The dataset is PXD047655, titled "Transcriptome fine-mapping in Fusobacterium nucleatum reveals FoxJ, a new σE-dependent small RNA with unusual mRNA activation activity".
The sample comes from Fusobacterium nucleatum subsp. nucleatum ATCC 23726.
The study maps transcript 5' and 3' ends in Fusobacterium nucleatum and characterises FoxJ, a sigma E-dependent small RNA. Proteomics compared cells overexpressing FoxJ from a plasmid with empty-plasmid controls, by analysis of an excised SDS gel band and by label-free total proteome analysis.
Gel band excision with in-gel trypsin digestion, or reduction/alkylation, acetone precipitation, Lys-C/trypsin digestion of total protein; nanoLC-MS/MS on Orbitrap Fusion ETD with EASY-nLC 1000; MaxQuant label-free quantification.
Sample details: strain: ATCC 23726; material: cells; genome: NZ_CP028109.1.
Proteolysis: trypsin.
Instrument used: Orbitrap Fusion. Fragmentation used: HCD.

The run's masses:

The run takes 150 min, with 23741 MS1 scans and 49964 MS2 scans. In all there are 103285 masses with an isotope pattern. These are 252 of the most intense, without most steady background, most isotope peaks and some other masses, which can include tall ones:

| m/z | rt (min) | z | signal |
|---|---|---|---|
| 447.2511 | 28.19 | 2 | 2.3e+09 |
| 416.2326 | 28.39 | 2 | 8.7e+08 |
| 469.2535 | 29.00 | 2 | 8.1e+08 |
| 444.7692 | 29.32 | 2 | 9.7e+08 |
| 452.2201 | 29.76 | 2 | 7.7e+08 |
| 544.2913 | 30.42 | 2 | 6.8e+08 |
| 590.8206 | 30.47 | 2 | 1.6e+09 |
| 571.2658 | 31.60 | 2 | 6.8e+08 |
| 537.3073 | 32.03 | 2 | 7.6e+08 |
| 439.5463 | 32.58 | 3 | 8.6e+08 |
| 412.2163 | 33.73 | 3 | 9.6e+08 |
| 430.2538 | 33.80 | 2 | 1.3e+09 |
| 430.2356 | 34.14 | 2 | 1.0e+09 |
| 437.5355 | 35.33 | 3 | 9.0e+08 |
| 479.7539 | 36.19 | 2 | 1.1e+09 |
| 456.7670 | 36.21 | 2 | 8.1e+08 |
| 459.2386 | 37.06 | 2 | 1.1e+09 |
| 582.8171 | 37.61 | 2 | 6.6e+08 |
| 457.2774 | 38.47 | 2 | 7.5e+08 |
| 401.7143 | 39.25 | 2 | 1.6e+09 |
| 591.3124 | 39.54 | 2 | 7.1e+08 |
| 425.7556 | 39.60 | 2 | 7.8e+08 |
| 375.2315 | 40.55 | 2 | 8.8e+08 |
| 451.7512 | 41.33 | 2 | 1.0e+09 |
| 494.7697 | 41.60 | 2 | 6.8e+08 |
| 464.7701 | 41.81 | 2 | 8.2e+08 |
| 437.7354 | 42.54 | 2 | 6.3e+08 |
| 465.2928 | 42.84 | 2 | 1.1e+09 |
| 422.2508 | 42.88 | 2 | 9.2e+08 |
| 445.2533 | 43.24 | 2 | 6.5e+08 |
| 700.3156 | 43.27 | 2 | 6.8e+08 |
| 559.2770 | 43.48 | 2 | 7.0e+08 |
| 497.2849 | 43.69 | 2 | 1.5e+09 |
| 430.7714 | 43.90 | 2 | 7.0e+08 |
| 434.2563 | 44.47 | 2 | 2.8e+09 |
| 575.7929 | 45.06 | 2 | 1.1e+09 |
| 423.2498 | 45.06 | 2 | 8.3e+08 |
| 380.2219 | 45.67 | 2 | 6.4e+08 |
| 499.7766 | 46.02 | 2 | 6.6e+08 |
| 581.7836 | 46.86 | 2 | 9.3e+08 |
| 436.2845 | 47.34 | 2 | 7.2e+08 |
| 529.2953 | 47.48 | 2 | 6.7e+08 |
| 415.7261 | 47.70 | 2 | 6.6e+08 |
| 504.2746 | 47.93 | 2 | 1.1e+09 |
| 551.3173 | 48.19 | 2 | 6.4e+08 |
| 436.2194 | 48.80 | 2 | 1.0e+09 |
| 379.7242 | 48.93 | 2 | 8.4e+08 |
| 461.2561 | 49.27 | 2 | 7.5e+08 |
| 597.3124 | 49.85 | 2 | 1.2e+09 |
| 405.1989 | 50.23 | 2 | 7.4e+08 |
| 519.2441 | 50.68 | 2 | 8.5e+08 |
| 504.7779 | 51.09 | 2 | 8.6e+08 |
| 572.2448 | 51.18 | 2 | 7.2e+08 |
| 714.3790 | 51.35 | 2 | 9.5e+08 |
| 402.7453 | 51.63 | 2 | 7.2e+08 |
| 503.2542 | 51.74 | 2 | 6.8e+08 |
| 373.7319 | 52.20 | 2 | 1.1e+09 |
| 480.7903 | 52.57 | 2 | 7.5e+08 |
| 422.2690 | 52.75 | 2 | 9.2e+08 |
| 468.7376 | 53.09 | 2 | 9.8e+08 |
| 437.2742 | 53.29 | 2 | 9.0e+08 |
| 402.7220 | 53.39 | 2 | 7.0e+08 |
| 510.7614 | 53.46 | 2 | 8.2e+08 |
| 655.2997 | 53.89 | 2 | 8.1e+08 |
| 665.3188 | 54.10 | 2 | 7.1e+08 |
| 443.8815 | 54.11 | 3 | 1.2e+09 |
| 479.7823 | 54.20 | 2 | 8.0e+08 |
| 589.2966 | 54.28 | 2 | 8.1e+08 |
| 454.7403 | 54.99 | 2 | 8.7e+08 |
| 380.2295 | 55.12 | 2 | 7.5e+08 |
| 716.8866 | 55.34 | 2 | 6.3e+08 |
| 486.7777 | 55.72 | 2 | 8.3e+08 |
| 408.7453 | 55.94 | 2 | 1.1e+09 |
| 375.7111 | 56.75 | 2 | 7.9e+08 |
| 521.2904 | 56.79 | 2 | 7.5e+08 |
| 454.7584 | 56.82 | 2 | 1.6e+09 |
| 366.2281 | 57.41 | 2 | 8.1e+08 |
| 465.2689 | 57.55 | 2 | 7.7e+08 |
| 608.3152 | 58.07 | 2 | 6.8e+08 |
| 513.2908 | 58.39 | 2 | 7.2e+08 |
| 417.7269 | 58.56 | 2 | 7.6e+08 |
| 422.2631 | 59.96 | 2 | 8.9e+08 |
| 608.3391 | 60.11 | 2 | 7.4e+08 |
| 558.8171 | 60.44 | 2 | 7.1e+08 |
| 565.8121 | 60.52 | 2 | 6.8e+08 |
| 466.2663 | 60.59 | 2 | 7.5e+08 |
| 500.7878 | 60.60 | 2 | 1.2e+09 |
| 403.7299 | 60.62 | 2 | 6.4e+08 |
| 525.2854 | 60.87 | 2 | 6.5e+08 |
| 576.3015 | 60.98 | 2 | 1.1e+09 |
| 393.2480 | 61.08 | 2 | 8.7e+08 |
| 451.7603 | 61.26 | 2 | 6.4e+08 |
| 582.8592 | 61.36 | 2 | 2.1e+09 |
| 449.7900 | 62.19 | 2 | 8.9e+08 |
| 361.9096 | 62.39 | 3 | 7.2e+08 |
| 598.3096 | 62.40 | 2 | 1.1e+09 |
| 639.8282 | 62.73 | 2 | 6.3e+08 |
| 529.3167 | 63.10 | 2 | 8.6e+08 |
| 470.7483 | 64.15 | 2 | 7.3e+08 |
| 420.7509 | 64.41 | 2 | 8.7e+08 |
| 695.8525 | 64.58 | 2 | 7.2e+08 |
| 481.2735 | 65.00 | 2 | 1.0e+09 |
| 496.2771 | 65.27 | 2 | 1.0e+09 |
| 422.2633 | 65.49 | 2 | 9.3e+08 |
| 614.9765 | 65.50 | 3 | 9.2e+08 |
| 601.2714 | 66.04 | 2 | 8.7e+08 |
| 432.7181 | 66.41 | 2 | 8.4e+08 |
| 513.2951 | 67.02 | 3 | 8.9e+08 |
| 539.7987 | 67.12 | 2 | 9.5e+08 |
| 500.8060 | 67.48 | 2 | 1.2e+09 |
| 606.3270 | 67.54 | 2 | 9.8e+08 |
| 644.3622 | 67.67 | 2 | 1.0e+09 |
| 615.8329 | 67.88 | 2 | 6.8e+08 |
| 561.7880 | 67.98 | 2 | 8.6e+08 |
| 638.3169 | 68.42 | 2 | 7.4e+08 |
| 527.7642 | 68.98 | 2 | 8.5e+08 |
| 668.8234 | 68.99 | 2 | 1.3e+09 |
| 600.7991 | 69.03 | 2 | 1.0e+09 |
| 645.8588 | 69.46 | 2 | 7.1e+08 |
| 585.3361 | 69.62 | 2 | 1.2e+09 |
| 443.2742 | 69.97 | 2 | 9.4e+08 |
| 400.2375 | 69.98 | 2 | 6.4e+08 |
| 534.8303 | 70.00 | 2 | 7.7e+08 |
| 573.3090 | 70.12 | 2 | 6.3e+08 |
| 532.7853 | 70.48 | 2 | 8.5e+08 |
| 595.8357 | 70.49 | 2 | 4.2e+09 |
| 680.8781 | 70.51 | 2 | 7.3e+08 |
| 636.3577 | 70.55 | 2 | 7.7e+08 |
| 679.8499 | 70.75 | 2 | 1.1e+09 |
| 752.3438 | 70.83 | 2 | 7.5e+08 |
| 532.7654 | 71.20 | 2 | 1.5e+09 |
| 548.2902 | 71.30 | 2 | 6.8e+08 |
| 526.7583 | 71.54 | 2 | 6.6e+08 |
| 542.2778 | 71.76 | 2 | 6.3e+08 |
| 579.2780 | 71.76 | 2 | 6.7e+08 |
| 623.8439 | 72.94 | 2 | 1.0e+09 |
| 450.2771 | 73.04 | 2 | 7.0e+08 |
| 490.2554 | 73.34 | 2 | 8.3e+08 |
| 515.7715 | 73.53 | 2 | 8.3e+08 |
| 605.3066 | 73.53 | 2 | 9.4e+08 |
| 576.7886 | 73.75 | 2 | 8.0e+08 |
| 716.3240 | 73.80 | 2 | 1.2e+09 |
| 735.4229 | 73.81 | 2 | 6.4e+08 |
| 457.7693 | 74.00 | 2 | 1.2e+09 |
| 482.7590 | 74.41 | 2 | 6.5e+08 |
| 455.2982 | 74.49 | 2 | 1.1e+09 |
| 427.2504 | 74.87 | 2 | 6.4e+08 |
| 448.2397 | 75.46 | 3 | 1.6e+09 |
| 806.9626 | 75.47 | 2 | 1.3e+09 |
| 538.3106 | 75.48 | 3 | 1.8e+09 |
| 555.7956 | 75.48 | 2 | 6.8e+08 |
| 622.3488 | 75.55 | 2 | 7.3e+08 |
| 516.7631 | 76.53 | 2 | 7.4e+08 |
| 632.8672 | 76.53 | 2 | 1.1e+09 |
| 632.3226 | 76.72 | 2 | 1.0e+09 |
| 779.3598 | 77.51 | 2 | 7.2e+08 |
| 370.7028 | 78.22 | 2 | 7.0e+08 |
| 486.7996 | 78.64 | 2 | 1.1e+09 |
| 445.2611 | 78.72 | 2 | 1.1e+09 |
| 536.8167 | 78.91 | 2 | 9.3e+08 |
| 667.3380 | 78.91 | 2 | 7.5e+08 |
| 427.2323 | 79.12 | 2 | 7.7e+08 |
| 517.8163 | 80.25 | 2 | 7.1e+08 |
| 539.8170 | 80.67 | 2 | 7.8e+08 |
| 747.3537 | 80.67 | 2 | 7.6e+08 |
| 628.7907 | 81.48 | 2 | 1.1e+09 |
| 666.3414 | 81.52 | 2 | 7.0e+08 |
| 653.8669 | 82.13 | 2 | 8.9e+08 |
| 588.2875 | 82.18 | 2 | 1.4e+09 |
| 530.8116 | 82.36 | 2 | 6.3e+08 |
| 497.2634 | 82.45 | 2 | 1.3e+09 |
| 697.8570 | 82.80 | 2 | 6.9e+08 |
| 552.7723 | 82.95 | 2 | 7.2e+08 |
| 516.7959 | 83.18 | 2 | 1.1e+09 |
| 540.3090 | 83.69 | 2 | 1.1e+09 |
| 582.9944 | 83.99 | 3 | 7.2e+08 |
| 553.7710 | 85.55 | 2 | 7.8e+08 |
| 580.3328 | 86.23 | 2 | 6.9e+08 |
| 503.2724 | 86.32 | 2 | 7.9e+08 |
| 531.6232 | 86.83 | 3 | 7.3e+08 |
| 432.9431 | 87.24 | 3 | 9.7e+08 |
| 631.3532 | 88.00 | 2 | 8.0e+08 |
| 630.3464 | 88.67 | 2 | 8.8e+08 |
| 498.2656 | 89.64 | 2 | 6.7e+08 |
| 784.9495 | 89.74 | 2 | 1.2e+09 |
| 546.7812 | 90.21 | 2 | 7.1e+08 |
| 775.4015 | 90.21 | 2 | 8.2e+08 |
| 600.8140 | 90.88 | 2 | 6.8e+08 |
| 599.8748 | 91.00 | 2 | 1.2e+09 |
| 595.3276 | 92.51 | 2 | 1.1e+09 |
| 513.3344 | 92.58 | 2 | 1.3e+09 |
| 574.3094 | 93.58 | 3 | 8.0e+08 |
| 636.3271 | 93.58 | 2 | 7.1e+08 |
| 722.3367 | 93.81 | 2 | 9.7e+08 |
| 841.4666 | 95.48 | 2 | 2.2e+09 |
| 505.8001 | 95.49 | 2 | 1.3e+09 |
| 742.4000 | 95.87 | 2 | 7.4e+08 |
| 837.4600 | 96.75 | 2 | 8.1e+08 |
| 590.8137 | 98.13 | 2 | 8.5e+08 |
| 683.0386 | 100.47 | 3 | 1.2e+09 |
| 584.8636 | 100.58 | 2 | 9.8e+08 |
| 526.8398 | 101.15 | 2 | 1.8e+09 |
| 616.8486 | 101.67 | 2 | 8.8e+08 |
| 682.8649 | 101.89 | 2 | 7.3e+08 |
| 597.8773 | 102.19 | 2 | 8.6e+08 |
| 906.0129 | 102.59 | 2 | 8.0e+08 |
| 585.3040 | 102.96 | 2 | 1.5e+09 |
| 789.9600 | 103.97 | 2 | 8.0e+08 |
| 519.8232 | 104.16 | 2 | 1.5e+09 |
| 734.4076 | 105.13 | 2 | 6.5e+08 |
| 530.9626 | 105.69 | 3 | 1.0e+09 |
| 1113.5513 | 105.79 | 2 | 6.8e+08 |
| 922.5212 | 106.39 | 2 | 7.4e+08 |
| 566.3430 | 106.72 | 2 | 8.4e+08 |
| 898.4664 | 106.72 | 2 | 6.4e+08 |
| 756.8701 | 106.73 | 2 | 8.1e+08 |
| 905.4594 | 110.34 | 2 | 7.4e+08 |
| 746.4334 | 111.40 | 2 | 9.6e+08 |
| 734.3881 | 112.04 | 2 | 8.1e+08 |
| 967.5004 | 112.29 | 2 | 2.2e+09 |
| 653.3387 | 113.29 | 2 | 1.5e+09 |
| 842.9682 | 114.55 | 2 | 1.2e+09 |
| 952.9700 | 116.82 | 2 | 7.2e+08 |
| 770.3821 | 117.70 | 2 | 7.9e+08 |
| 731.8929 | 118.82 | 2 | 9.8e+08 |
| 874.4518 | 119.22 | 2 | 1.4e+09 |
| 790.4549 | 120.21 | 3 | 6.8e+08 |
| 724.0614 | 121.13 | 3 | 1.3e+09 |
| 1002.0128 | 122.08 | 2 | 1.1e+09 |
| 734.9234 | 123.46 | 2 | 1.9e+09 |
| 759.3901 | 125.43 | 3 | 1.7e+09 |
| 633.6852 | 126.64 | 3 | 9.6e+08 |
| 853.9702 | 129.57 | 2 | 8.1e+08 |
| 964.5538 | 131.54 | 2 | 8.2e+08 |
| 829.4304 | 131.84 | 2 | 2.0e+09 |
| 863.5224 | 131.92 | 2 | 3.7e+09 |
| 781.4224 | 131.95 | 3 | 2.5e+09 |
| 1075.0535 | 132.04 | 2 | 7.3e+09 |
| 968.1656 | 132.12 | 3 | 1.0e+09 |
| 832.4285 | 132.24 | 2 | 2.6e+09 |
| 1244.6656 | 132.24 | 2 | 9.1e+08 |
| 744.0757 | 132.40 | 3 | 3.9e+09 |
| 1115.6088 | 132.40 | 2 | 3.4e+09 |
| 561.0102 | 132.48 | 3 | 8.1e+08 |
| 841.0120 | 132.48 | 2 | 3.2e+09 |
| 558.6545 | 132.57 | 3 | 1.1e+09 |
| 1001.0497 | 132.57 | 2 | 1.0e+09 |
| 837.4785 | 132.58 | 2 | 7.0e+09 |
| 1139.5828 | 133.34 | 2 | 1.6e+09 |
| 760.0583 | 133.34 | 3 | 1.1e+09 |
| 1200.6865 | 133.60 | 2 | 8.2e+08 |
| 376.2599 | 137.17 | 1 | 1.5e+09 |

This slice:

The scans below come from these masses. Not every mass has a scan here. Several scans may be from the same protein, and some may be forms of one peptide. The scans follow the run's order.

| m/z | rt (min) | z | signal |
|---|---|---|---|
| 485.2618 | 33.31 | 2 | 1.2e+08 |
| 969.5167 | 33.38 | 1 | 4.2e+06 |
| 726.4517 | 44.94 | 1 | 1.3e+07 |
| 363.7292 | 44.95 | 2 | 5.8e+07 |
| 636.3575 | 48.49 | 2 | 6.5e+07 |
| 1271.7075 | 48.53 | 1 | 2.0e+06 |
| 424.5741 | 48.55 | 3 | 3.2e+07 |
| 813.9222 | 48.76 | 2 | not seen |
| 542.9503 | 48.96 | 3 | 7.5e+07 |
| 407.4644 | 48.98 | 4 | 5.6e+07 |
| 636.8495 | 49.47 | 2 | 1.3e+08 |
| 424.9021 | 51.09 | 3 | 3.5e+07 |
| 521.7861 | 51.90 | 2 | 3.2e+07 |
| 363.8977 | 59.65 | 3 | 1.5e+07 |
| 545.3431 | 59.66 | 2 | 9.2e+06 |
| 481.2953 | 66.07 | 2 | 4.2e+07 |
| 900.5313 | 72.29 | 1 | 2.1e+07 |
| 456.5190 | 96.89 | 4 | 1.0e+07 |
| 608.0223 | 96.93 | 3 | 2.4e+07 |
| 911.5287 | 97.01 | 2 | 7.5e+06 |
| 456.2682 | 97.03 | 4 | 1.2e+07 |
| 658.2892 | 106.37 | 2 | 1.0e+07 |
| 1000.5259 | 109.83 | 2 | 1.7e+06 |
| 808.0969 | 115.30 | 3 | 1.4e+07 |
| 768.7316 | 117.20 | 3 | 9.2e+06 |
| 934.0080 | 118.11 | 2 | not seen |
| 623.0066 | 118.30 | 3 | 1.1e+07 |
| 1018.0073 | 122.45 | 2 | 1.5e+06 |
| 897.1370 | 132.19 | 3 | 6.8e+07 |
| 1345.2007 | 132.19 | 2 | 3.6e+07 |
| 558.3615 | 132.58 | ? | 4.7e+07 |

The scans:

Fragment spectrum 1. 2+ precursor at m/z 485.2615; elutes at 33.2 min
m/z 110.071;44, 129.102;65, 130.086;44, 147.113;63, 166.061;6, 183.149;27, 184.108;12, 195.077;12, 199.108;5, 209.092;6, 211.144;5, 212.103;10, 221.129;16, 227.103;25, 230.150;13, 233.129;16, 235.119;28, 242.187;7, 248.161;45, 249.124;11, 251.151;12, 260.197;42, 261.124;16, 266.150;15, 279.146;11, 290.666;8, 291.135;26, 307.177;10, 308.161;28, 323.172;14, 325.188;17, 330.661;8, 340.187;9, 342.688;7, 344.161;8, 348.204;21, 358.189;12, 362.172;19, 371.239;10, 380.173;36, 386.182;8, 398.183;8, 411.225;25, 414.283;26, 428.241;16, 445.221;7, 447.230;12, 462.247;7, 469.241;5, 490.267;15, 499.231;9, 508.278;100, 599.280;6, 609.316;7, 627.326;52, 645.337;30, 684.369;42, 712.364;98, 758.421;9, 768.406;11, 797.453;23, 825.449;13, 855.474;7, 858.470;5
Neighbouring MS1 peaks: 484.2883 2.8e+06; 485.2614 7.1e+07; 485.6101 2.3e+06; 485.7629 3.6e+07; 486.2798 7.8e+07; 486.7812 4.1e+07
Matches: {"NPIHPYTK": "confident, 99%"}
From: ABC transporter, ATP-binding protein (oppF4, D5RBU9)
Peak annotations:
mz,ion
110.071,imm. H
129.102,y1-H2O
130.086,y1-NH3
147.113,y1
183.149,int(PI-CO)
184.108,a2
195.077,b2-NH3
211.144,int(PI)
212.103,b2
230.150,y2-H2O
233.129,int(PY-CO)
235.119,int(HP)
248.161,y2
251.151,int(IH)
261.124,int(PY)
307.177,b3-H2O
308.161,b3-NH3
323.172,y5^2
325.188,b3
344.161,int(PYT-H2O)
348.204,int(PIH)
362.172,int(PYT)
398.183,int(HPY)
411.225,y3
428.241,y7^2
445.221,b4-NH3
462.247,b4
490.267,y4-H2O
499.231,int(HPYT)
508.278,y4
627.326,y5-H2O
645.337,y5
758.421,y6
855.474,y7

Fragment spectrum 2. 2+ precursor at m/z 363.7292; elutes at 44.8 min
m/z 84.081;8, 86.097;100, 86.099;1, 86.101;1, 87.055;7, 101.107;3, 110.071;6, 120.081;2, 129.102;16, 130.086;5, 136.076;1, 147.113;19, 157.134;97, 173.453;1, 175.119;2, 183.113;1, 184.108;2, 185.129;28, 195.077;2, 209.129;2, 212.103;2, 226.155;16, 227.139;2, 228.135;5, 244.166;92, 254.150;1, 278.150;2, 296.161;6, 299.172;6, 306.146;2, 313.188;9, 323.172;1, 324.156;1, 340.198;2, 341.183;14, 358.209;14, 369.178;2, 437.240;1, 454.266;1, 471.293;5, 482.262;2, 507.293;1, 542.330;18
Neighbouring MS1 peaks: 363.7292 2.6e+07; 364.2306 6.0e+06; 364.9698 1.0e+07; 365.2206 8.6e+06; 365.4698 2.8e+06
Matches: {"ALALNPK": "confident, 99%"}
From: ABC transporter, ATP-binding protein (oppF4, D5RBU9)
Peak annotations:
mz,ion
84.081,imm. K-NH3
86.097,imm. L/I
87.055,imm. N
101.107,imm. K
129.102,y1-H2O
130.086,y1-NH3
147.113,y1
157.134,a2
184.108,int(NP-CO)
185.129,b2
212.103,int(NP)
226.155,y2-H2O
227.139,y2-NH3
228.135,int(LN)
244.166,y2
299.172,int(ALN)
340.198,y3-H2O
341.183,y3-NH3
358.209,y3
454.266,y4-NH3
471.293,y4
542.330,y5

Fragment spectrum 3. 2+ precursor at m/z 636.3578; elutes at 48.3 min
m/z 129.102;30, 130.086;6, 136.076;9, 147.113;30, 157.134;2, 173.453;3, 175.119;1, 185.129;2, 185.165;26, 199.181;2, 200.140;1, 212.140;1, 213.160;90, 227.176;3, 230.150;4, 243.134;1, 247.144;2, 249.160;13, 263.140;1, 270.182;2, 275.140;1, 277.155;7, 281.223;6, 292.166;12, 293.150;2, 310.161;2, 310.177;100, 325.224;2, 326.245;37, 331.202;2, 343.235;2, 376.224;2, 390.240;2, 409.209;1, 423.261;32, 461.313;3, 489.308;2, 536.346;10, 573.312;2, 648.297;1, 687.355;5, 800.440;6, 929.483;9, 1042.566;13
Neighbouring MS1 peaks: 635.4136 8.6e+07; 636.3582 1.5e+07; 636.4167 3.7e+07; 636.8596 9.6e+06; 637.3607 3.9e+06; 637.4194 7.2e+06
Matches: {"TKLELNNVNAR": "probable, 90%"}
From: Lipoprotein (HMPREF0397_1998, D5RFL3)
Peak annotations:
mz,ion
175.119,y1
212.140,b2-H2O
230.150,b2
325.224,b3-H2O
343.235,b3
573.312,y5
687.355,y6
800.440,y7
929.483,y8
1042.566,y9

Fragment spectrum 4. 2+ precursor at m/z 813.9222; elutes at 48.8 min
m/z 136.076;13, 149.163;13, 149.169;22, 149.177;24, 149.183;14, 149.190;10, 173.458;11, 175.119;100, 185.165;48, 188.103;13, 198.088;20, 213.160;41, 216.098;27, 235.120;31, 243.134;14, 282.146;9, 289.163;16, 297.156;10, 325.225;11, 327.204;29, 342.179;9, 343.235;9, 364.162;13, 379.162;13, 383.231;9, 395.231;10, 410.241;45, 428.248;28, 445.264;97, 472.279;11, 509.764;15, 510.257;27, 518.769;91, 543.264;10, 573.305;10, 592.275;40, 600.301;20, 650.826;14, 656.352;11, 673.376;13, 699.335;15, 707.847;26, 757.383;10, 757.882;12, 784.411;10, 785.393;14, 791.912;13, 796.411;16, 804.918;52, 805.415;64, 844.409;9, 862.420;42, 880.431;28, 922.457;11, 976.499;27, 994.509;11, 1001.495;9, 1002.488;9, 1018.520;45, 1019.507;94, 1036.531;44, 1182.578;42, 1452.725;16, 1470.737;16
Matches: {"LVNTYPHELDGGRR": "confident, 99%"}
From: ABC transporter, ATP-binding protein (oppF4, D5RBU9)
Peak annotations:
mz,ion
136.076,imm. Y
175.119,y1
185.165,a2
188.103,int(NT-CO)
198.088,int(NT-H2O)
213.160,b2
216.098,int(NT)
235.120,int(PH)
243.134,int(EL)
327.204,b3
364.162,int(PHE)
379.162,int(NTY)
410.241,b4-H2O
428.248,b4
445.264,y4
509.764,y9-H2O^2
510.257,y9-NH3^2
518.769,y9^2
543.264,y5-NH3
573.305,b5-H2O
592.275,int(PHELD)
600.301,y10^2
650.826,y11^2
656.352,y6-NH3
673.376,y6
699.335,y12-NH3^2
707.847,y12^2
757.383,y13^2
757.882,y13^2 13C
784.411,y7-H2O
785.393,y7-NH3
804.918,precursor-H2O^2
805.415,precursor-NH3^2
922.457,y8-NH3
1018.520,y9-H2O
1019.507,y9-NH3
1036.531,y9
1182.578,b10
1452.725,b13

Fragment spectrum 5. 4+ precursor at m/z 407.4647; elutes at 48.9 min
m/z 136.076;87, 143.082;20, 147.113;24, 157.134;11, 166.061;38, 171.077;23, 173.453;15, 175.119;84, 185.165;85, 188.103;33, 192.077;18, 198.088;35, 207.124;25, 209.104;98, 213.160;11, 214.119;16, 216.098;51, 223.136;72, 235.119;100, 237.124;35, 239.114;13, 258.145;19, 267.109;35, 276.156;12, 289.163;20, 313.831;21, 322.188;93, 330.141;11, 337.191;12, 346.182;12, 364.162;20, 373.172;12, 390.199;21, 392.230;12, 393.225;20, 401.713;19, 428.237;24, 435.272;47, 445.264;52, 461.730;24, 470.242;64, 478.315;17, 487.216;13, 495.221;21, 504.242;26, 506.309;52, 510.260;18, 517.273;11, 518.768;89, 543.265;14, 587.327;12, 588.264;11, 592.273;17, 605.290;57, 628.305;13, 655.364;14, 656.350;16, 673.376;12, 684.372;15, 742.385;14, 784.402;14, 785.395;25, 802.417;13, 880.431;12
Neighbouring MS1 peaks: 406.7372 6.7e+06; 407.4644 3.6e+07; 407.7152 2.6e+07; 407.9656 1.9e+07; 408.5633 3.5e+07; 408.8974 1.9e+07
The same neutral mass as scan 4, in a different charge state and at about the same time. Recurring here: scan 4's b2, y1, y4, y6 and y9^2.
Matches: {"LVNTYPHELDGGRR": "confident, 99%"}
From: ABC transporter, ATP-binding protein (oppF4, D5RBU9)
Peak annotations:
mz,ion
136.076,imm. Y
175.119,y1
185.165,a2
188.103,int(NT-CO)
198.088,int(NT-H2O)
207.124,int(PH-CO)
213.160,b2
214.119,int(VN)
216.098,int(NT)
223.136,y4^2
235.119,int(PH)
239.114,int(HE-CO)
267.109,int(HE)
313.831,y8^3
337.191,y6^2
346.182,y9^3
364.162,int(PHE)
401.713,y7^2
428.237,y4-NH3
445.264,y4
461.730,y8-NH3^2
470.242,y8^2
495.221,int(HELD)
510.260,y9-NH3^2
518.768,y9^2
543.265,y5-NH3
592.273,int(PHELD)
655.364,y6-H2O
656.350,y6-NH3
673.376,y6
784.402,y7-H2O
785.395,y7-NH3
802.417,y7

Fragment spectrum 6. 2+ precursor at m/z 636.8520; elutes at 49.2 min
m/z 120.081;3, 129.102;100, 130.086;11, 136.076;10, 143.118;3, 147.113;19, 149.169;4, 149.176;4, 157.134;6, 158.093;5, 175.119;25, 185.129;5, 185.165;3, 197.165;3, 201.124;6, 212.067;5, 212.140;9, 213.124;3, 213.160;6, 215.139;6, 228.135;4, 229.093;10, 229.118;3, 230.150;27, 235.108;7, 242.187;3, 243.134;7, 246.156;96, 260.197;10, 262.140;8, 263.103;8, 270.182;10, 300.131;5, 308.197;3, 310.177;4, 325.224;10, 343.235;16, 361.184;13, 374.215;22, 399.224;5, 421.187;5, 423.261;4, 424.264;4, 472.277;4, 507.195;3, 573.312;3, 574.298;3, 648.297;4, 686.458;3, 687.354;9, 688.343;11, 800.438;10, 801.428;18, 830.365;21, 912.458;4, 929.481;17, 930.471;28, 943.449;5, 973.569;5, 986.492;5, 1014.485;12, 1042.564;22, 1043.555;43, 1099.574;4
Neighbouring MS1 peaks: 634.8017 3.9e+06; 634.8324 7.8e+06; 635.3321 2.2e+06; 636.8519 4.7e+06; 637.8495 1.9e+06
Relative to scan 3, the neutral mass is about 0.99 Da heavier. Recurring here: scan 3's b2, b3 and y1. Shifted by that mass: scan 3's y5 to 574.298, y6 to 688.343, y7 to 801.428, y8 to 930.471, y9 to 1043.555.
Matches: {"TKLELNNVN[+0.9840]AR": "confident, 98%"}
From: Lipoprotein (HMPREF0397_1998, D5RFL3)
Peak annotations:
mz,ion
158.093,y1-NH3
175.119,y1
212.140,b2-H2O
213.124,b2-NH3
215.139,int(LE-CO)
228.135,int(LN)
229.093,int(NN)
230.150,b2
242.187,int(KL)
243.134,int(LE)
246.156,y2
325.224,b3-H2O
343.235,b3
361.184,y3
472.277,b4
574.298,y5
688.343,y6
801.428,y7
912.458,y8-H2O
930.471,y8
1043.555,y9

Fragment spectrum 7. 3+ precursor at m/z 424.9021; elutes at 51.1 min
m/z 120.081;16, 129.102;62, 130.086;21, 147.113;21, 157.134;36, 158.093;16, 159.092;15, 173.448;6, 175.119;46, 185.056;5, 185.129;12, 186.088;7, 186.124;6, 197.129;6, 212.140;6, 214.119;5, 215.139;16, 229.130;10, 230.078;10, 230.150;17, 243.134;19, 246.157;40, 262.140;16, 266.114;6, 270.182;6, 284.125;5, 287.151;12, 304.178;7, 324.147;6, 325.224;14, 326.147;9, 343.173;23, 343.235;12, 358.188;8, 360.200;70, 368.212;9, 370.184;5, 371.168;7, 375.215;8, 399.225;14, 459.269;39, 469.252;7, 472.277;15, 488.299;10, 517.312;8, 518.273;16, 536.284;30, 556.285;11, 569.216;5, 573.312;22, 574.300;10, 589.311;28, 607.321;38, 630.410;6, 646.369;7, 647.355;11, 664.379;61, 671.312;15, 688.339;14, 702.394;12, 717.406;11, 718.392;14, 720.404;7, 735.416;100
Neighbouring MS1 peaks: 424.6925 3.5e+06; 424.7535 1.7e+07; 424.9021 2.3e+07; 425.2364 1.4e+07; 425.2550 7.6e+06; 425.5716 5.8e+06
The same neutral mass as scan 6, in a different charge state, but 2 min later. A modification may sit on another residue here, which would move the fragments between the two sites. Shared peaks include that scan's b2, b3, b4, y1, y2 and y6.
Matches: {"TKLELN[+0.9840]NVNAR": "likely, 75%", "TKLELNN[+0.9840]VNAR": "unlikely, 20%"}
Positional isomers that this scan does not fully resolve.
From: Lipoprotein (HMPREF0397_1998, D5RFL3)
Peak annotations (top candidate):
mz,ion
158.093,y1-NH3
175.119,y1
212.140,b2-H2O
229.130,y2-NH3
230.150,b2
246.157,y2
325.224,b3-H2O
343.173,y3-NH3
343.235,b3
360.200,y3
459.269,y4
472.277,b4
556.285,y5-NH3
573.312,y5
671.312,y6-NH3
688.339,y6

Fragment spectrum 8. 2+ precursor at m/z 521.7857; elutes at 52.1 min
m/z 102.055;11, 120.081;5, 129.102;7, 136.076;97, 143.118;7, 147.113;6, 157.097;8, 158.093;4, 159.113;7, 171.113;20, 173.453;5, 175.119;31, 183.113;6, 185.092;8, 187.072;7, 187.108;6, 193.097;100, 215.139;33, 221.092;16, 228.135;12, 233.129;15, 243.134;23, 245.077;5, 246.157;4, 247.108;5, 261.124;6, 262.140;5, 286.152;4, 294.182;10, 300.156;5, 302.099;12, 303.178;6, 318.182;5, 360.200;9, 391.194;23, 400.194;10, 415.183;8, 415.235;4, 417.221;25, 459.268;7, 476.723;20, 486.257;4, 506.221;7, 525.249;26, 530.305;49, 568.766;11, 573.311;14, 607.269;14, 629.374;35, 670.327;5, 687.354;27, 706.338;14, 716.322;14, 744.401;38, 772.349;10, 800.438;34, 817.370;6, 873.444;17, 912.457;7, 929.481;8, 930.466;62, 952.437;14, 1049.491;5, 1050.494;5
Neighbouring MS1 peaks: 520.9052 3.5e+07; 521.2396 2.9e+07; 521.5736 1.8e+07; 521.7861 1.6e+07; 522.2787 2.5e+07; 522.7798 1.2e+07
Against scan 3, the neutral mass is about 229.14 Da lighter. Shared peaks include scan 3's y1, y5, y6, y7 and y8.
Matches: {"LELNNVNAR": "confident, 99%"}
From: Lipoprotein (HMPREF0397_1998, D5RFL3)
Peak annotations:
mz,ion
102.055,imm. E
158.093,y1-NH3
175.119,y1
215.139,a2
243.134,b2
246.157,y2
360.200,y3
459.268,y4
573.311,y5
670.327,y6-NH3
687.354,y6
800.438,y7
912.457,y8-NH3
929.481,y8
Probable co-eluting peptide: LGEDVINQR (2+, m/z 522.28): b2 171.113, b3 300.156, y2 303.178, b4 415.183, y3 417.221, y4 530.305, y5 629.374, y6 744.401, y7 873.444, y8 930.466

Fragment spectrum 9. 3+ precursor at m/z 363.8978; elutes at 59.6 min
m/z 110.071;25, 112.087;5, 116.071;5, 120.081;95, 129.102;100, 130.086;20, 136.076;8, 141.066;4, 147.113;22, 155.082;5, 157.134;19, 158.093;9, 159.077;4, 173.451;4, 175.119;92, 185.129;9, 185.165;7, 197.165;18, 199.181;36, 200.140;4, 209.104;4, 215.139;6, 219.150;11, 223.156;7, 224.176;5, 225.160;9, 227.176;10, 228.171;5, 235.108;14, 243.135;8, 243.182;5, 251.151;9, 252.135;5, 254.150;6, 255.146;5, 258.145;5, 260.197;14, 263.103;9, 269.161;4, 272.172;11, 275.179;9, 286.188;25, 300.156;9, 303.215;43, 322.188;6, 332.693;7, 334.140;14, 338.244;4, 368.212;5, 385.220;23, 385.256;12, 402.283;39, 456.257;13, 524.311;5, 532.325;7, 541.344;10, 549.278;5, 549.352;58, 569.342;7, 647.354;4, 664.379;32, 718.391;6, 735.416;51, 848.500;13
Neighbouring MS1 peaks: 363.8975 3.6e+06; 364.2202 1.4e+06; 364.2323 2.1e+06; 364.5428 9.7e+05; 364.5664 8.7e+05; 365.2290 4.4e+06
Matches: {"KLLADFVKR": "confident, 99%"}
From: Lipoprotein (HMPREF0397_1998, D5RFL3)
Peak annotations:
mz,ion
112.087,imm. R-NH3
120.081,imm. F
157.134,int(LA-CO)
158.093,y1-NH3
175.119,y1
185.129,int(LA)
199.181,int(LL-CO)
224.176,b2-H2O
225.160,b2-NH3
227.176,int(LL)
228.171,int(VK)
235.108,int(DF-CO)
263.103,int(DF)
275.179,y4^2
286.188,y2-NH3
300.156,int(LAD)
303.215,y2
332.693,y5^2
334.140,int(ADF)
338.244,b3-NH3
368.212,y6^2
385.256,y3-NH3
402.283,y3
524.311,b5-NH3
532.325,y4-NH3
549.352,y4
647.354,y5-NH3
664.379,y5
718.391,y6-NH3
735.416,y6
848.500,y7

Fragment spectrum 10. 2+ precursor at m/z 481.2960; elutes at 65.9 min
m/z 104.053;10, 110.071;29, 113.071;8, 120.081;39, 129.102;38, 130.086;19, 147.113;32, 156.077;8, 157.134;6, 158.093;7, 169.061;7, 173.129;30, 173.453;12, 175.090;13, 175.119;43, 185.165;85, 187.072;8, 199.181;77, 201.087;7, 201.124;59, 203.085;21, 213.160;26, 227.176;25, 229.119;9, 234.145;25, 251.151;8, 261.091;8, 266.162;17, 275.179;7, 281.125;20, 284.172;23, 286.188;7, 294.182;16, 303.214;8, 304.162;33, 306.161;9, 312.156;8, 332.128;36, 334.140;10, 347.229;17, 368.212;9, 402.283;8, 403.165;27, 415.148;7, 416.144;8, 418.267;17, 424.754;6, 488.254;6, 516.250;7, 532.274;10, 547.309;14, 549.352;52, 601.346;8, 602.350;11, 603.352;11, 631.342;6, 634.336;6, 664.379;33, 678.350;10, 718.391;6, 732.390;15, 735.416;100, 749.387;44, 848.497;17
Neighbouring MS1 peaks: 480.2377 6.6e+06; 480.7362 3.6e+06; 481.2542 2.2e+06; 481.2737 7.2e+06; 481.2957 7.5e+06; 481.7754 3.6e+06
Relative to scan 9, this peptide measures about 128.09 Da lighter. Shared peaks include scan 9's y2, y3, y4, y4^2, y5, y6, y6^2 and y7.
Matches: {"LLADFVKR": "confident, 99%"}
From: Lipoprotein (HMPREF0397_1998, D5RFL3)
Peak annotations:
mz,ion
120.081,imm. F
158.093,y1-NH3
175.119,y1
199.181,a2
227.176,b2
275.179,y4^2
286.188,y2-NH3
303.214,y2
334.140,int(ADF)
368.212,y6^2
402.283,y3
424.754,y7^2
549.352,y4
664.379,y5
718.391,y6-NH3
735.416,y6
848.497,y7
Probable co-eluting peptide: IVAMEALSK (2+, m/z 481.27): y1 147.113, b2 213.160, y2 234.145, y3 347.229, y4 418.267, y5 547.309, y6 678.350, y7 749.387

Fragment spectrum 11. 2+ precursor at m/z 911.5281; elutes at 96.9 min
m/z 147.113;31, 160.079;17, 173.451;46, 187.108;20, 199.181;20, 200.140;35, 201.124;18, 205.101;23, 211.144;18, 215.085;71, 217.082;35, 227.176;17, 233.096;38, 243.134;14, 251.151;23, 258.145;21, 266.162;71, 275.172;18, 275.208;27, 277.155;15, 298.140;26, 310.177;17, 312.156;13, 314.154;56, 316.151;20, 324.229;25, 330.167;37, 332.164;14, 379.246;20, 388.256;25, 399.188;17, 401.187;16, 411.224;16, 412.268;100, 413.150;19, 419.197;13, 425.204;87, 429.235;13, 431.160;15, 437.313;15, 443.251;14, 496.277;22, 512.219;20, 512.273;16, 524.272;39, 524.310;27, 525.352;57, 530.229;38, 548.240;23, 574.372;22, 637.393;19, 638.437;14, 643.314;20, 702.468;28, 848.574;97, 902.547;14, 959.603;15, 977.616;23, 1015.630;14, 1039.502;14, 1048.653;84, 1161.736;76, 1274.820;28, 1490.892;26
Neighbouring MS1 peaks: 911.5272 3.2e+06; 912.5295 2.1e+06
Matches: {"MTVSEIIAEPLIIHKK": "confident, 99%"}
From: ABC transporter, ATP-binding protein (oppF4, D5RBU9)
Peak annotations:
mz,ion
147.113,y1
187.108,int(VS)
199.181,int(II-CO)
201.124,int(TV)
205.101,a2
211.144,int(PL)
215.085,b2-H2O
217.082,int(SE)
227.176,int(II)
233.096,b2
243.134,int(EI)
251.151,int(IH)
266.162,int(HK)
275.208,y2
298.140,int(AEP)
312.156,int(SEI-H2O)
314.154,b3-H2O
316.151,int(VSE)
324.229,int(PLI)
330.167,int(SEI)
332.164,b3
379.246,int(IHK)
401.187,b4-H2O
411.224,int(IAEP)
412.268,y3
419.197,b4
429.235,int(VSEI)
437.313,int(PLII)
443.251,int(SEII)
525.352,y4
530.229,b5-H2O
548.240,b5
574.372,int(PLIIH)
638.437,y5
643.314,b6-H2O
702.468,int(PLIIHK)
848.574,y7
959.603,y8-H2O
977.616,y8
1048.653,y9
1161.736,y10
1274.820,y11
1490.892,y13

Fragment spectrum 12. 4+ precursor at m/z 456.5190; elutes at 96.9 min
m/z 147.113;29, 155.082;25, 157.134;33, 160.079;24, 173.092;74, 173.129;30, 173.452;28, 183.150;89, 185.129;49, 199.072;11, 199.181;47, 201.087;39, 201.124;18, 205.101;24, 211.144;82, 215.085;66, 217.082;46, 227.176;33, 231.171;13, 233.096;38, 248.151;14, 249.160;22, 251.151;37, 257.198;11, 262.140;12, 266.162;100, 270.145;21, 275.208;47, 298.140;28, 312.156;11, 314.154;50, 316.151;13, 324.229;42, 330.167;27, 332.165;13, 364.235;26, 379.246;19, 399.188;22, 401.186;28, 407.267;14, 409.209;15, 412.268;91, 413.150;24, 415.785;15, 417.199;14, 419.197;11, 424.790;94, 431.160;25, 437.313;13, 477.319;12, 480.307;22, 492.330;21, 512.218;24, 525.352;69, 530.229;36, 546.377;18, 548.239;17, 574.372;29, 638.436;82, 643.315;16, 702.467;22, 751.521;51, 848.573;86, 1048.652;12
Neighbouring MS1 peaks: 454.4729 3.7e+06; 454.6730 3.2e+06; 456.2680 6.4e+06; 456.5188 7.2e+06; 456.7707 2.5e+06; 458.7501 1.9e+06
Matches: {"MTVSEIIAEPLIIHKK isolated at M+1": "confident, 99%"}
From: ABC transporter, ATP-binding protein (oppF4, D5RBU9)
Peak annotations:
mz,ion
147.113,y1
157.134,int(IA-CO)
173.092,int(AE-CO)
173.129,int(TV-CO)
183.150,int(PL-CO)
185.129,int(IA)
199.072,int(SE-H2O)
199.181,int(II-CO)
201.087,int(AE)
201.124,int(TV)
205.101,a2
211.144,int(PL)
215.085,b2-H2O
217.082,int(SE)
227.176,int(II)
233.096,b2
251.151,int(IH)
257.198,y2-H2O
266.162,int(HK)
275.208,y2
298.140,int(AEP)
312.156,int(SEI-H2O)
314.154,b3-H2O
316.151,int(VSE)
324.229,int(PLI)
330.167,int(SEI)
332.165,b3
364.235,int(IIH)
379.246,int(IHK)
401.186,b4-H2O
412.268,y3
417.199,int(TVSE)
419.197,b4
424.790,y7^2
437.313,int(PLII)
477.319,int(LIIH)
480.307,y8-H2O^2
492.330,int(IIHK)
525.352,y4
530.229,b5-H2O
548.239,b5
574.372,int(PLIIH)
638.436,y5
643.315,b6-H2O
702.467,int(PLIIHK)
751.521,y6
848.573,y7
1048.652,y9

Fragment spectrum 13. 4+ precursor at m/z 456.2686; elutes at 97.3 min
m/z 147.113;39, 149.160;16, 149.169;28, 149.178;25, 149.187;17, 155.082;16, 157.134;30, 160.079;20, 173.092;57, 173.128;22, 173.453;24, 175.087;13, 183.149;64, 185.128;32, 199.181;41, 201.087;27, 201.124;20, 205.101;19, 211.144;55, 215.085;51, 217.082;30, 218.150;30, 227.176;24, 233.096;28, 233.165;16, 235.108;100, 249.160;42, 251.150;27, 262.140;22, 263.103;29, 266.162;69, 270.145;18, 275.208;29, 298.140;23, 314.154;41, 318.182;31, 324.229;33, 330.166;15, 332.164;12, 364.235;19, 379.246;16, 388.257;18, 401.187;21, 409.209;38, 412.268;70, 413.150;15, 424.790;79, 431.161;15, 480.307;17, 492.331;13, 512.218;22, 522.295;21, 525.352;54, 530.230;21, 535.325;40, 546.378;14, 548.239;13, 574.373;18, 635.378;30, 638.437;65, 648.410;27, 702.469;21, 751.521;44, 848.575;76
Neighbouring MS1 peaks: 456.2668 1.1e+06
Same neutral mass as scan 11, at another charge and at about the same time. Recurring here: scan 11's b3, b5, y1, y2, y3, y4, y5 and y7.
Matches: {"MTVSEIIAEPLIIHKK": "confident, 99%"}
From: ABC transporter, ATP-binding protein (oppF4, D5RBU9)
Peak annotations:
mz,ion
147.113,y1
205.101,a2
215.085,b2-H2O
233.096,b2
275.208,y2
298.140,int(AEP)
314.154,b3-H2O
324.229,int(PLI)
330.166,int(SEI)
332.164,b3
364.235,int(IIH)
379.246,int(IHK)
401.187,b4-H2O
412.268,y3
424.790,y7^2
480.307,y8-H2O^2
492.331,int(IIHK)
525.352,y4
530.230,b5-H2O
548.239,b5
574.373,int(PLIIH)
638.437,y5
702.469,int(PLIIHK)
751.521,y6
848.575,y7

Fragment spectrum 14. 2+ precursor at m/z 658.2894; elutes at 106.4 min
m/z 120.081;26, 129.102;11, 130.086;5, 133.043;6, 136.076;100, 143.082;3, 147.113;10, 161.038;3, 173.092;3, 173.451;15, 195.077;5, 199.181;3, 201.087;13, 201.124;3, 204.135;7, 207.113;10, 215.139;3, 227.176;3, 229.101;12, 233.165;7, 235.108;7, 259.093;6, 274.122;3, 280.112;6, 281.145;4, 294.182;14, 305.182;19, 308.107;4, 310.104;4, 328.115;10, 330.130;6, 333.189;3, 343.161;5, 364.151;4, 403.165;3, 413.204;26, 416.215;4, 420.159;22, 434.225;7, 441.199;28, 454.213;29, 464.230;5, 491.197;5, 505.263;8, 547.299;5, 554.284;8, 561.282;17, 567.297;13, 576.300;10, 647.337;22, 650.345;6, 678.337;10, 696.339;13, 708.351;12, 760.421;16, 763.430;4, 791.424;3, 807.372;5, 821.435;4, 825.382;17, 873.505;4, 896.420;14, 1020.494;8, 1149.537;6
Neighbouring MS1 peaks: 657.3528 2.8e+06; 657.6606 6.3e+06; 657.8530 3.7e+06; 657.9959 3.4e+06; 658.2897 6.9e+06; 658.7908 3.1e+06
Matches: {"C[+39.9949]IYAEEIC[+57.0215]FK": "likely, 70%"}
From: ABC transporter, ATP-binding protein (oppF4, D5RBU9), if the peptide is right
Peak annotations:
mz,ion
120.081,imm. F
129.102,y1-H2O
130.086,y1-NH3
133.043,imm. C(cam)
136.076,imm. Y
147.113,y1
173.092,int(AE-CO)
201.087,int(AE)
207.113,int(YA-CO)
229.101,a2
235.108,int(YA)
259.093,int(EE)
274.122,int(IC[+57.0215])
280.112,int(C[+57.0215]F-CO)
294.182,y2
308.107,int(C[+57.0215]F)
330.130,int(AEE)
364.151,int(YAE)
403.165,int(EIC[+57.0215])
420.159,b3
454.213,y3
491.197,b4
567.297,y4
696.339,y5
807.372,y6-H2O
825.382,y6
896.420,y7

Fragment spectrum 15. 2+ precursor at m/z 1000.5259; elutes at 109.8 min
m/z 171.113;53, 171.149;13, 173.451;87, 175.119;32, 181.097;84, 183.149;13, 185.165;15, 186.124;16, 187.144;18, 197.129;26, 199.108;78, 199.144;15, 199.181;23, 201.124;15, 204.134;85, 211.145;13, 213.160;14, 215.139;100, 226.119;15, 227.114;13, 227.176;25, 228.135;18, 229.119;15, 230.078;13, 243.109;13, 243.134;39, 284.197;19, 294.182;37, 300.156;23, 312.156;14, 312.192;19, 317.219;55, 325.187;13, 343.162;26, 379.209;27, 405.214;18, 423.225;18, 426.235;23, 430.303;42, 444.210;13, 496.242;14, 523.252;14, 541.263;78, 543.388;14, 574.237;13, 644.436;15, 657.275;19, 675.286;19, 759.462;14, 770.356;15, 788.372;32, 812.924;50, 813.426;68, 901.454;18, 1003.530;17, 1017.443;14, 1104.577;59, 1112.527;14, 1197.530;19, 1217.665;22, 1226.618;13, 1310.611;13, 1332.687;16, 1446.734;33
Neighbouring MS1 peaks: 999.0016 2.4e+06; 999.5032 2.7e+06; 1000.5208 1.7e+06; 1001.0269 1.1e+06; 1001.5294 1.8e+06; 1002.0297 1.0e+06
Matches: {"EIPTINDITDEDTLLIGK": "confident, 99%"}
From: Histidine triad domain protein (HMPREF0397_0986, D5RCQ1)
Peak annotations:
mz,ion
186.124,y2-H2O
204.134,y2
215.139,a2
243.134,b2
284.197,int(LIG)
312.192,a3
317.219,y3
343.162,int(IND)
423.225,b4-H2O
426.235,int(PTIN)
430.303,y4
444.210,int(TIND)
541.263,int(PTIND)
543.388,y5
644.436,y6
759.462,y7
1003.530,y9
1104.577,y10
1217.665,y11
1332.687,y12
1446.734,y13

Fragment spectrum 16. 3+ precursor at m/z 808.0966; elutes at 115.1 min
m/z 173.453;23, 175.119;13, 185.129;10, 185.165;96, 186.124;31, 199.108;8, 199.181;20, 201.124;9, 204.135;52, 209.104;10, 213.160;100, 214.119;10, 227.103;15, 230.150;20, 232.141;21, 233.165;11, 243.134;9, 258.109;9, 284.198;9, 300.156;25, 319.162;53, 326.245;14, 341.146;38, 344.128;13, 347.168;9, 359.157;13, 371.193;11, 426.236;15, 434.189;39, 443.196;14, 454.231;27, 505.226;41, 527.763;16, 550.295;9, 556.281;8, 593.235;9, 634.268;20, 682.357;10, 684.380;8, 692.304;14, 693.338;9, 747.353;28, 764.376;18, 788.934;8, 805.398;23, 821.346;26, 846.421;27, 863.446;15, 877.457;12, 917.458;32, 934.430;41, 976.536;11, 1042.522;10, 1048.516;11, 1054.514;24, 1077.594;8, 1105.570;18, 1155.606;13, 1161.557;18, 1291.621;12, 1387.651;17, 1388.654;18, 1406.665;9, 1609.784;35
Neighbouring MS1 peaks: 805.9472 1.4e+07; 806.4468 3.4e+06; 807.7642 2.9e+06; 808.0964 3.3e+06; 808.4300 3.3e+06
Matches: none found

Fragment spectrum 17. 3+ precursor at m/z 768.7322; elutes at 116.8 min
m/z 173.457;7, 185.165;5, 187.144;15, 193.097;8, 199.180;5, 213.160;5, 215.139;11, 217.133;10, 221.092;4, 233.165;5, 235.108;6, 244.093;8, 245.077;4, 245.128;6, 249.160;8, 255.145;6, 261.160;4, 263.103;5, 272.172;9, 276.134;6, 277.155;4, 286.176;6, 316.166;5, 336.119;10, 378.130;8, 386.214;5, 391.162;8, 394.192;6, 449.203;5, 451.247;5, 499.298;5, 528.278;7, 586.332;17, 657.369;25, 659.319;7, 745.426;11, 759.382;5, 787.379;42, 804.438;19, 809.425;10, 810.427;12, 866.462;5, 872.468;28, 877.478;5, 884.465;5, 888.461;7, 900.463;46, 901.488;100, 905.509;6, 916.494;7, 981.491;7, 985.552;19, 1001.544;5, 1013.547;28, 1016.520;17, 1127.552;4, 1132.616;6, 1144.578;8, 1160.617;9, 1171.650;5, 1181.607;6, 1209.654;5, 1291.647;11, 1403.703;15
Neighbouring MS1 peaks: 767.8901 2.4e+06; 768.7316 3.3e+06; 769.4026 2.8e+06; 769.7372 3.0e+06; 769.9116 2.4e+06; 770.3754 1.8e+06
Matches: {"IREEMQIIFQDPFASLNPR": "possible, 50%", "LREEMQIIFQDPFASLNPR": "possible, 50%"}
Leucine and isoleucine cannot be told apart here.
From: ABC transporter, ATP-binding protein (oppF4, D5RBU9)
Peak annotations (top candidate):
mz,ion
217.133,int(PF-CO)
233.165,int(IF-CO)
244.093,int(QD)
245.128,int(PF)
255.145,y2-NH3
261.160,int(IF)
272.172,y2
276.134,int(FQ)
316.166,int(PFA)
386.214,y3
391.162,int(FQD)
394.192,b6^2
451.247,y8^2
499.298,y4
528.278,b4
586.332,y5
657.369,y6
659.319,b5
759.382,a6
787.379,b6
804.438,y7
872.468,a7
884.465,y8-NH3
900.463,b7
901.488,y8
985.552,a8
1013.547,b8
1016.520,y9
1127.552,y10-NH3
1132.616,a9
1144.578,y10
1160.617,b9
1291.647,y11
1403.703,b11

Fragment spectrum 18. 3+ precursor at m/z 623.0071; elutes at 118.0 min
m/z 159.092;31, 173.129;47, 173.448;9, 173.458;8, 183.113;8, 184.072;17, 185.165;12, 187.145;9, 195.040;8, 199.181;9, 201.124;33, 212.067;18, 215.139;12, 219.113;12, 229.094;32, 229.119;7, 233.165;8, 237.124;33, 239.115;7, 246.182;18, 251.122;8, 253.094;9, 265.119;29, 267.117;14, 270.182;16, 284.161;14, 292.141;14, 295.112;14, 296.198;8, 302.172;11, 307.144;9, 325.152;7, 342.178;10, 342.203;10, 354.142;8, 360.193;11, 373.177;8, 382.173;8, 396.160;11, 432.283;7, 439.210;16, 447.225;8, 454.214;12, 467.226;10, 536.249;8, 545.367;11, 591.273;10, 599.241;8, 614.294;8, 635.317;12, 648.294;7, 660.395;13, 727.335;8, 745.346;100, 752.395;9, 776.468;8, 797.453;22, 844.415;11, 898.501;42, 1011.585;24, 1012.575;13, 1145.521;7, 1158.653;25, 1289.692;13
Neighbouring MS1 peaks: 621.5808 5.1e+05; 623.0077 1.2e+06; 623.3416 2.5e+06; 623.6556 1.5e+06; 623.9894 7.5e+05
Matches: {"LSLTYMFITHDLSVVK": "confident, 99%"}
From: ABC transporter, ATP-binding protein (oppF4, D5RBU9)
Peak annotations:
mz,ion
173.129,y3^2
183.113,b2-H2O
201.124,b2
246.182,y2
284.161,int(SLT-H2O)
296.198,b3-H2O
302.172,int(SLT)
354.142,int(THD)
396.160,int(TYM)
432.283,y4
467.226,int(ITHD)
545.367,y5
660.395,y6
797.453,y7
898.501,y8
1011.585,y9
1158.653,y10
1289.692,y11
Probable co-eluting peptide: NNLGVILDWVPGHFC[+57.0215]K (3+, m/z 623.65): b2 229.094, y2 307.144, b3 342.178, y3 454.214, y4 591.273, y5 648.294, y6 745.346, y7 844.415, y9 1145.521

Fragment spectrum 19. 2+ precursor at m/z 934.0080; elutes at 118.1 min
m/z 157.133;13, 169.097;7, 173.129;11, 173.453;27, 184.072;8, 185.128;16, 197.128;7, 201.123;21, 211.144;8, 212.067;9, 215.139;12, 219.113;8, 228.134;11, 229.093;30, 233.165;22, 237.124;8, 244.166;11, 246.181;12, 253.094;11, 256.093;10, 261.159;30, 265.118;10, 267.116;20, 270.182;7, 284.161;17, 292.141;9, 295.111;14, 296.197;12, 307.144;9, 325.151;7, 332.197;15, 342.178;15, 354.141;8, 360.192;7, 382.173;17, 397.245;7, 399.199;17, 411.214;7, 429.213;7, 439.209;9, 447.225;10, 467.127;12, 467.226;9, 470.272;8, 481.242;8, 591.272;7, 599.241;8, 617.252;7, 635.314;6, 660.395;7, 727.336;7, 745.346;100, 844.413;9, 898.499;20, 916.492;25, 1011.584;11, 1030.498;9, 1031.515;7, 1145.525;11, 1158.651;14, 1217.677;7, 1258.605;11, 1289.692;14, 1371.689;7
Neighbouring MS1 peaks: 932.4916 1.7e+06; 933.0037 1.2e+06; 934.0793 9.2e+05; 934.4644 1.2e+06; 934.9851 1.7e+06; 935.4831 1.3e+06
Same neutral mass as scan 18, at another charge and at about the same time. Recurring here: scan 18's b2, y2, y6, y8, y9, y10 and y11.
Matches: {"LSLTYMFITHDLSVVK": "probable, 90%"}
From: ABC transporter, ATP-binding protein (oppF4, D5RBU9)
Peak annotations:
mz,ion
173.129,a2
201.123,b2
246.181,y2
296.197,b3-H2O
397.245,b4-H2O
660.395,y6
898.499,y8
1011.584,y9
1158.651,y10
1289.692,y11

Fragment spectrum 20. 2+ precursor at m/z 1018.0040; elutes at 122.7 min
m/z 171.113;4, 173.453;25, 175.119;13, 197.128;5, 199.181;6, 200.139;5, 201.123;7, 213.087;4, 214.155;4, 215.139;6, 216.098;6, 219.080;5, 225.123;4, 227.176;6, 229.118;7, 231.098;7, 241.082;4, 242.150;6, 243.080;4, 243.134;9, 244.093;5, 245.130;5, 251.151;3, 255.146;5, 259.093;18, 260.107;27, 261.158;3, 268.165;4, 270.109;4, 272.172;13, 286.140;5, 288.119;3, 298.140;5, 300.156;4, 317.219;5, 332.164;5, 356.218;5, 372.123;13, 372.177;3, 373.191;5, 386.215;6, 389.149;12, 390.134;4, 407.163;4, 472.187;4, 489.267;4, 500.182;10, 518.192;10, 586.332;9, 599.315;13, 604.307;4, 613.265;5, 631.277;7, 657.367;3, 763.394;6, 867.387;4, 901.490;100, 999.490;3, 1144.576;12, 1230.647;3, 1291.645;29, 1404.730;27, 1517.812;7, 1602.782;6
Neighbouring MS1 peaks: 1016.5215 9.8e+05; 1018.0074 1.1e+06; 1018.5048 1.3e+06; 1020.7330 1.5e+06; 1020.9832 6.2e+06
Matches: {"EEMQIIFQDPFASLNPR": "confident, 99%"}
From: ABC transporter, ATP-binding protein (oppF4, D5RBU9)
Peak annotations:
mz,ion
175.119,y1
199.181,int(II-CO)
201.123,int(SL)
213.087,int(DP)
214.155,int(QI-CO)
216.098,int(QD-CO)
227.176,int(II)
231.098,a2
241.082,b2-H2O
242.150,int(QI)
244.093,int(QD)
245.130,int(PF)
255.146,y2-NH3
259.093,b2
260.107,int(MQ)
261.158,int(IF)
272.172,y2
372.123,b3-H2O
373.191,int(MQI)
386.215,y3
389.149,int(EMQ)
390.134,b3
500.182,b4-H2O
518.192,b4
586.332,y5
613.265,b5-H2O
631.277,b5
657.367,y6
901.490,y8
999.490,y9-NH3
1144.576,y10
1291.645,y11
1404.730,y12
1517.812,y13

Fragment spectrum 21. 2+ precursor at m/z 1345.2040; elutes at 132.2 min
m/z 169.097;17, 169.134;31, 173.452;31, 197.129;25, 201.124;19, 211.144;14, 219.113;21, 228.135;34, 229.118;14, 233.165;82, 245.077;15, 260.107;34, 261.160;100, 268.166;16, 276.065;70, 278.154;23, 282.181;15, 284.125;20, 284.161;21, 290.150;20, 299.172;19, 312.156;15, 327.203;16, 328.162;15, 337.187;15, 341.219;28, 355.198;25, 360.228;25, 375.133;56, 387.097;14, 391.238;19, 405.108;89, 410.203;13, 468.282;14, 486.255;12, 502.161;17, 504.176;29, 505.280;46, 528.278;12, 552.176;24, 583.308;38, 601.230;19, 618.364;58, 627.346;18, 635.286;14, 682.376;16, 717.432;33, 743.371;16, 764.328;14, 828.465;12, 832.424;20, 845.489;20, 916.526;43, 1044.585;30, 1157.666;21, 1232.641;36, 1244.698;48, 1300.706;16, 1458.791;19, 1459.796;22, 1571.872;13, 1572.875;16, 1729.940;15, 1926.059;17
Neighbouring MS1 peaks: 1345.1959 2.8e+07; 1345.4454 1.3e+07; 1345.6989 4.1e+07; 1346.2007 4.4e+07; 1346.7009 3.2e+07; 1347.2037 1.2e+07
Matches: {"FIVC[+57.0215]DEPVSALDVSIQAQVLNLMK": "confident, 99%"}
From: ABC transporter, ATP-binding protein (oppF4, D5RBU9)
Peak annotations:
mz,ion
233.165,a2
261.160,b2
278.154,y2
284.161,int(PVS)
299.172,int(AQV)
327.203,int(VLN)
328.162,int(QAQ)
341.219,int(QVL)
355.198,int(PVSA)
360.228,b3
375.133,int(VC[+57.0215]D)
387.097,int(C[+57.0215]DE-H2O)
391.238,y3
405.108,int(C[+57.0215]DE)
468.282,int(PVSAL)
502.161,int(C[+57.0215]DEP)
504.176,int(VC[+57.0215]DE)
505.280,y4
583.308,int(PVSALD)
618.364,y5
635.286,b5
717.432,y6
764.328,b6
828.465,y7-NH3
845.489,y7
916.526,y8
1044.585,y9
1157.666,y10
1244.698,y11
1458.791,y13
1459.796,y13 13C
1571.872,y14
1572.875,y14 13C
1729.940,y16
1926.059,y18

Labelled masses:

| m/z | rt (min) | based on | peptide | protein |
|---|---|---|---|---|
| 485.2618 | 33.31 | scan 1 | NPIHPYTK | oppF4 |
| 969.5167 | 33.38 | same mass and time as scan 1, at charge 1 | NPIHPYTK | oppF4 |
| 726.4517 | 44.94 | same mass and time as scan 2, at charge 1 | ALALNPK | oppF4 |
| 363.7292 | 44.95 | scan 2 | ALALNPK | oppF4 |
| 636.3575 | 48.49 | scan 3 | TKLELNNVNAR | Lipoprotein (D5RFL3) |
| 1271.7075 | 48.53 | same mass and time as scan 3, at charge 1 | TKLELNNVNAR | Lipoprotein (D5RFL3) |
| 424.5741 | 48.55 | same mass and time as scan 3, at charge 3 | TKLELNNVNAR | Lipoprotein (D5RFL3) |
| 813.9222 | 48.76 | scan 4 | LVNTYPHELDGGRR | oppF4 |
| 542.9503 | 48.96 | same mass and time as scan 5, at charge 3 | LVNTYPHELDGGRR | oppF4 |
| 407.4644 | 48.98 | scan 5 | LVNTYPHELDGGRR | oppF4 |
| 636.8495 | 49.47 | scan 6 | TKLELNNVN[+0.9840]AR | Lipoprotein (D5RFL3) |
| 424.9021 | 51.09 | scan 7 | TKLELN[+0.9840]NVNAR (site uncertain) | Lipoprotein (D5RFL3) |
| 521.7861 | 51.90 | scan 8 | LELNNVNAR | Lipoprotein (D5RFL3) |
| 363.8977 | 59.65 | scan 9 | KLLADFVKR | Lipoprotein (D5RFL3) |
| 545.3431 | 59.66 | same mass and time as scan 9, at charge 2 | KLLADFVKR | Lipoprotein (D5RFL3) |
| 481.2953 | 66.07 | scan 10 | LLADFVKR | Lipoprotein (D5RFL3) |
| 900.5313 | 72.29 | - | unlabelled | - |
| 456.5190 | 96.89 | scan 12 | MTVSEIIAEPLIIHKK isolated at M+1 | oppF4 |
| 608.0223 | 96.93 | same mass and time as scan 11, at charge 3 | MTVSEIIAEPLIIHKK | oppF4 |
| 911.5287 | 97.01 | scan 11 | MTVSEIIAEPLIIHKK | oppF4 |
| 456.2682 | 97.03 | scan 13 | MTVSEIIAEPLIIHKK | oppF4 |
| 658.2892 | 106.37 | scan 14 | C[+39.9949]IYAEEIC[+57.0215]FK (uncertain) | oppF4, if the peptide is right |
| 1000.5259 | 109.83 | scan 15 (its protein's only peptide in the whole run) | EIPTINDITDEDTLLIGK | Histidine triad domain protein (D5RCQ1) (rests on one peptide) |
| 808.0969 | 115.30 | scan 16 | unlabelled | - |
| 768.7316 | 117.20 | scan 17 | IREEMQIIFQDPFASLNPR (I or L uncertain) | oppF4 |
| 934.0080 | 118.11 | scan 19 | LSLTYMFITHDLSVVK | oppF4 |
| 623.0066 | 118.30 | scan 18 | LSLTYMFITHDLSVVK | oppF4 |
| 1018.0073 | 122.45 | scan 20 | EEMQIIFQDPFASLNPR | oppF4 |
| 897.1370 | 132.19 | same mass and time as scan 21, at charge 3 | FIVC[+57.0215]DEPVSALDVSIQAQVLNLMK | oppF4 |
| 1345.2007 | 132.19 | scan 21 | FIVC[+57.0215]DEPVSALDVSIQAQVLNLMK | oppF4 |
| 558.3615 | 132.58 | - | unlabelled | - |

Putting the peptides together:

- Scans 1, 2, 4, 5, 11, 12, 13, 17, 18, 19, 20 and 21: 8 peptides of ABC transporter, ATP-binding protein (oppF4, D5RBU9). These scans cover residues 84-118, 142-155, 163-193, 199-214 and 240-247 of its 324 residues. Scan 14 may belong here too.
- Scans 3, 6, 7, 8, 9 and 10: 4 peptides of Lipoprotein (HMPREF0397_1998, D5RFL3). These scans cover residues 181-189 and 220-230 of its 248 residues.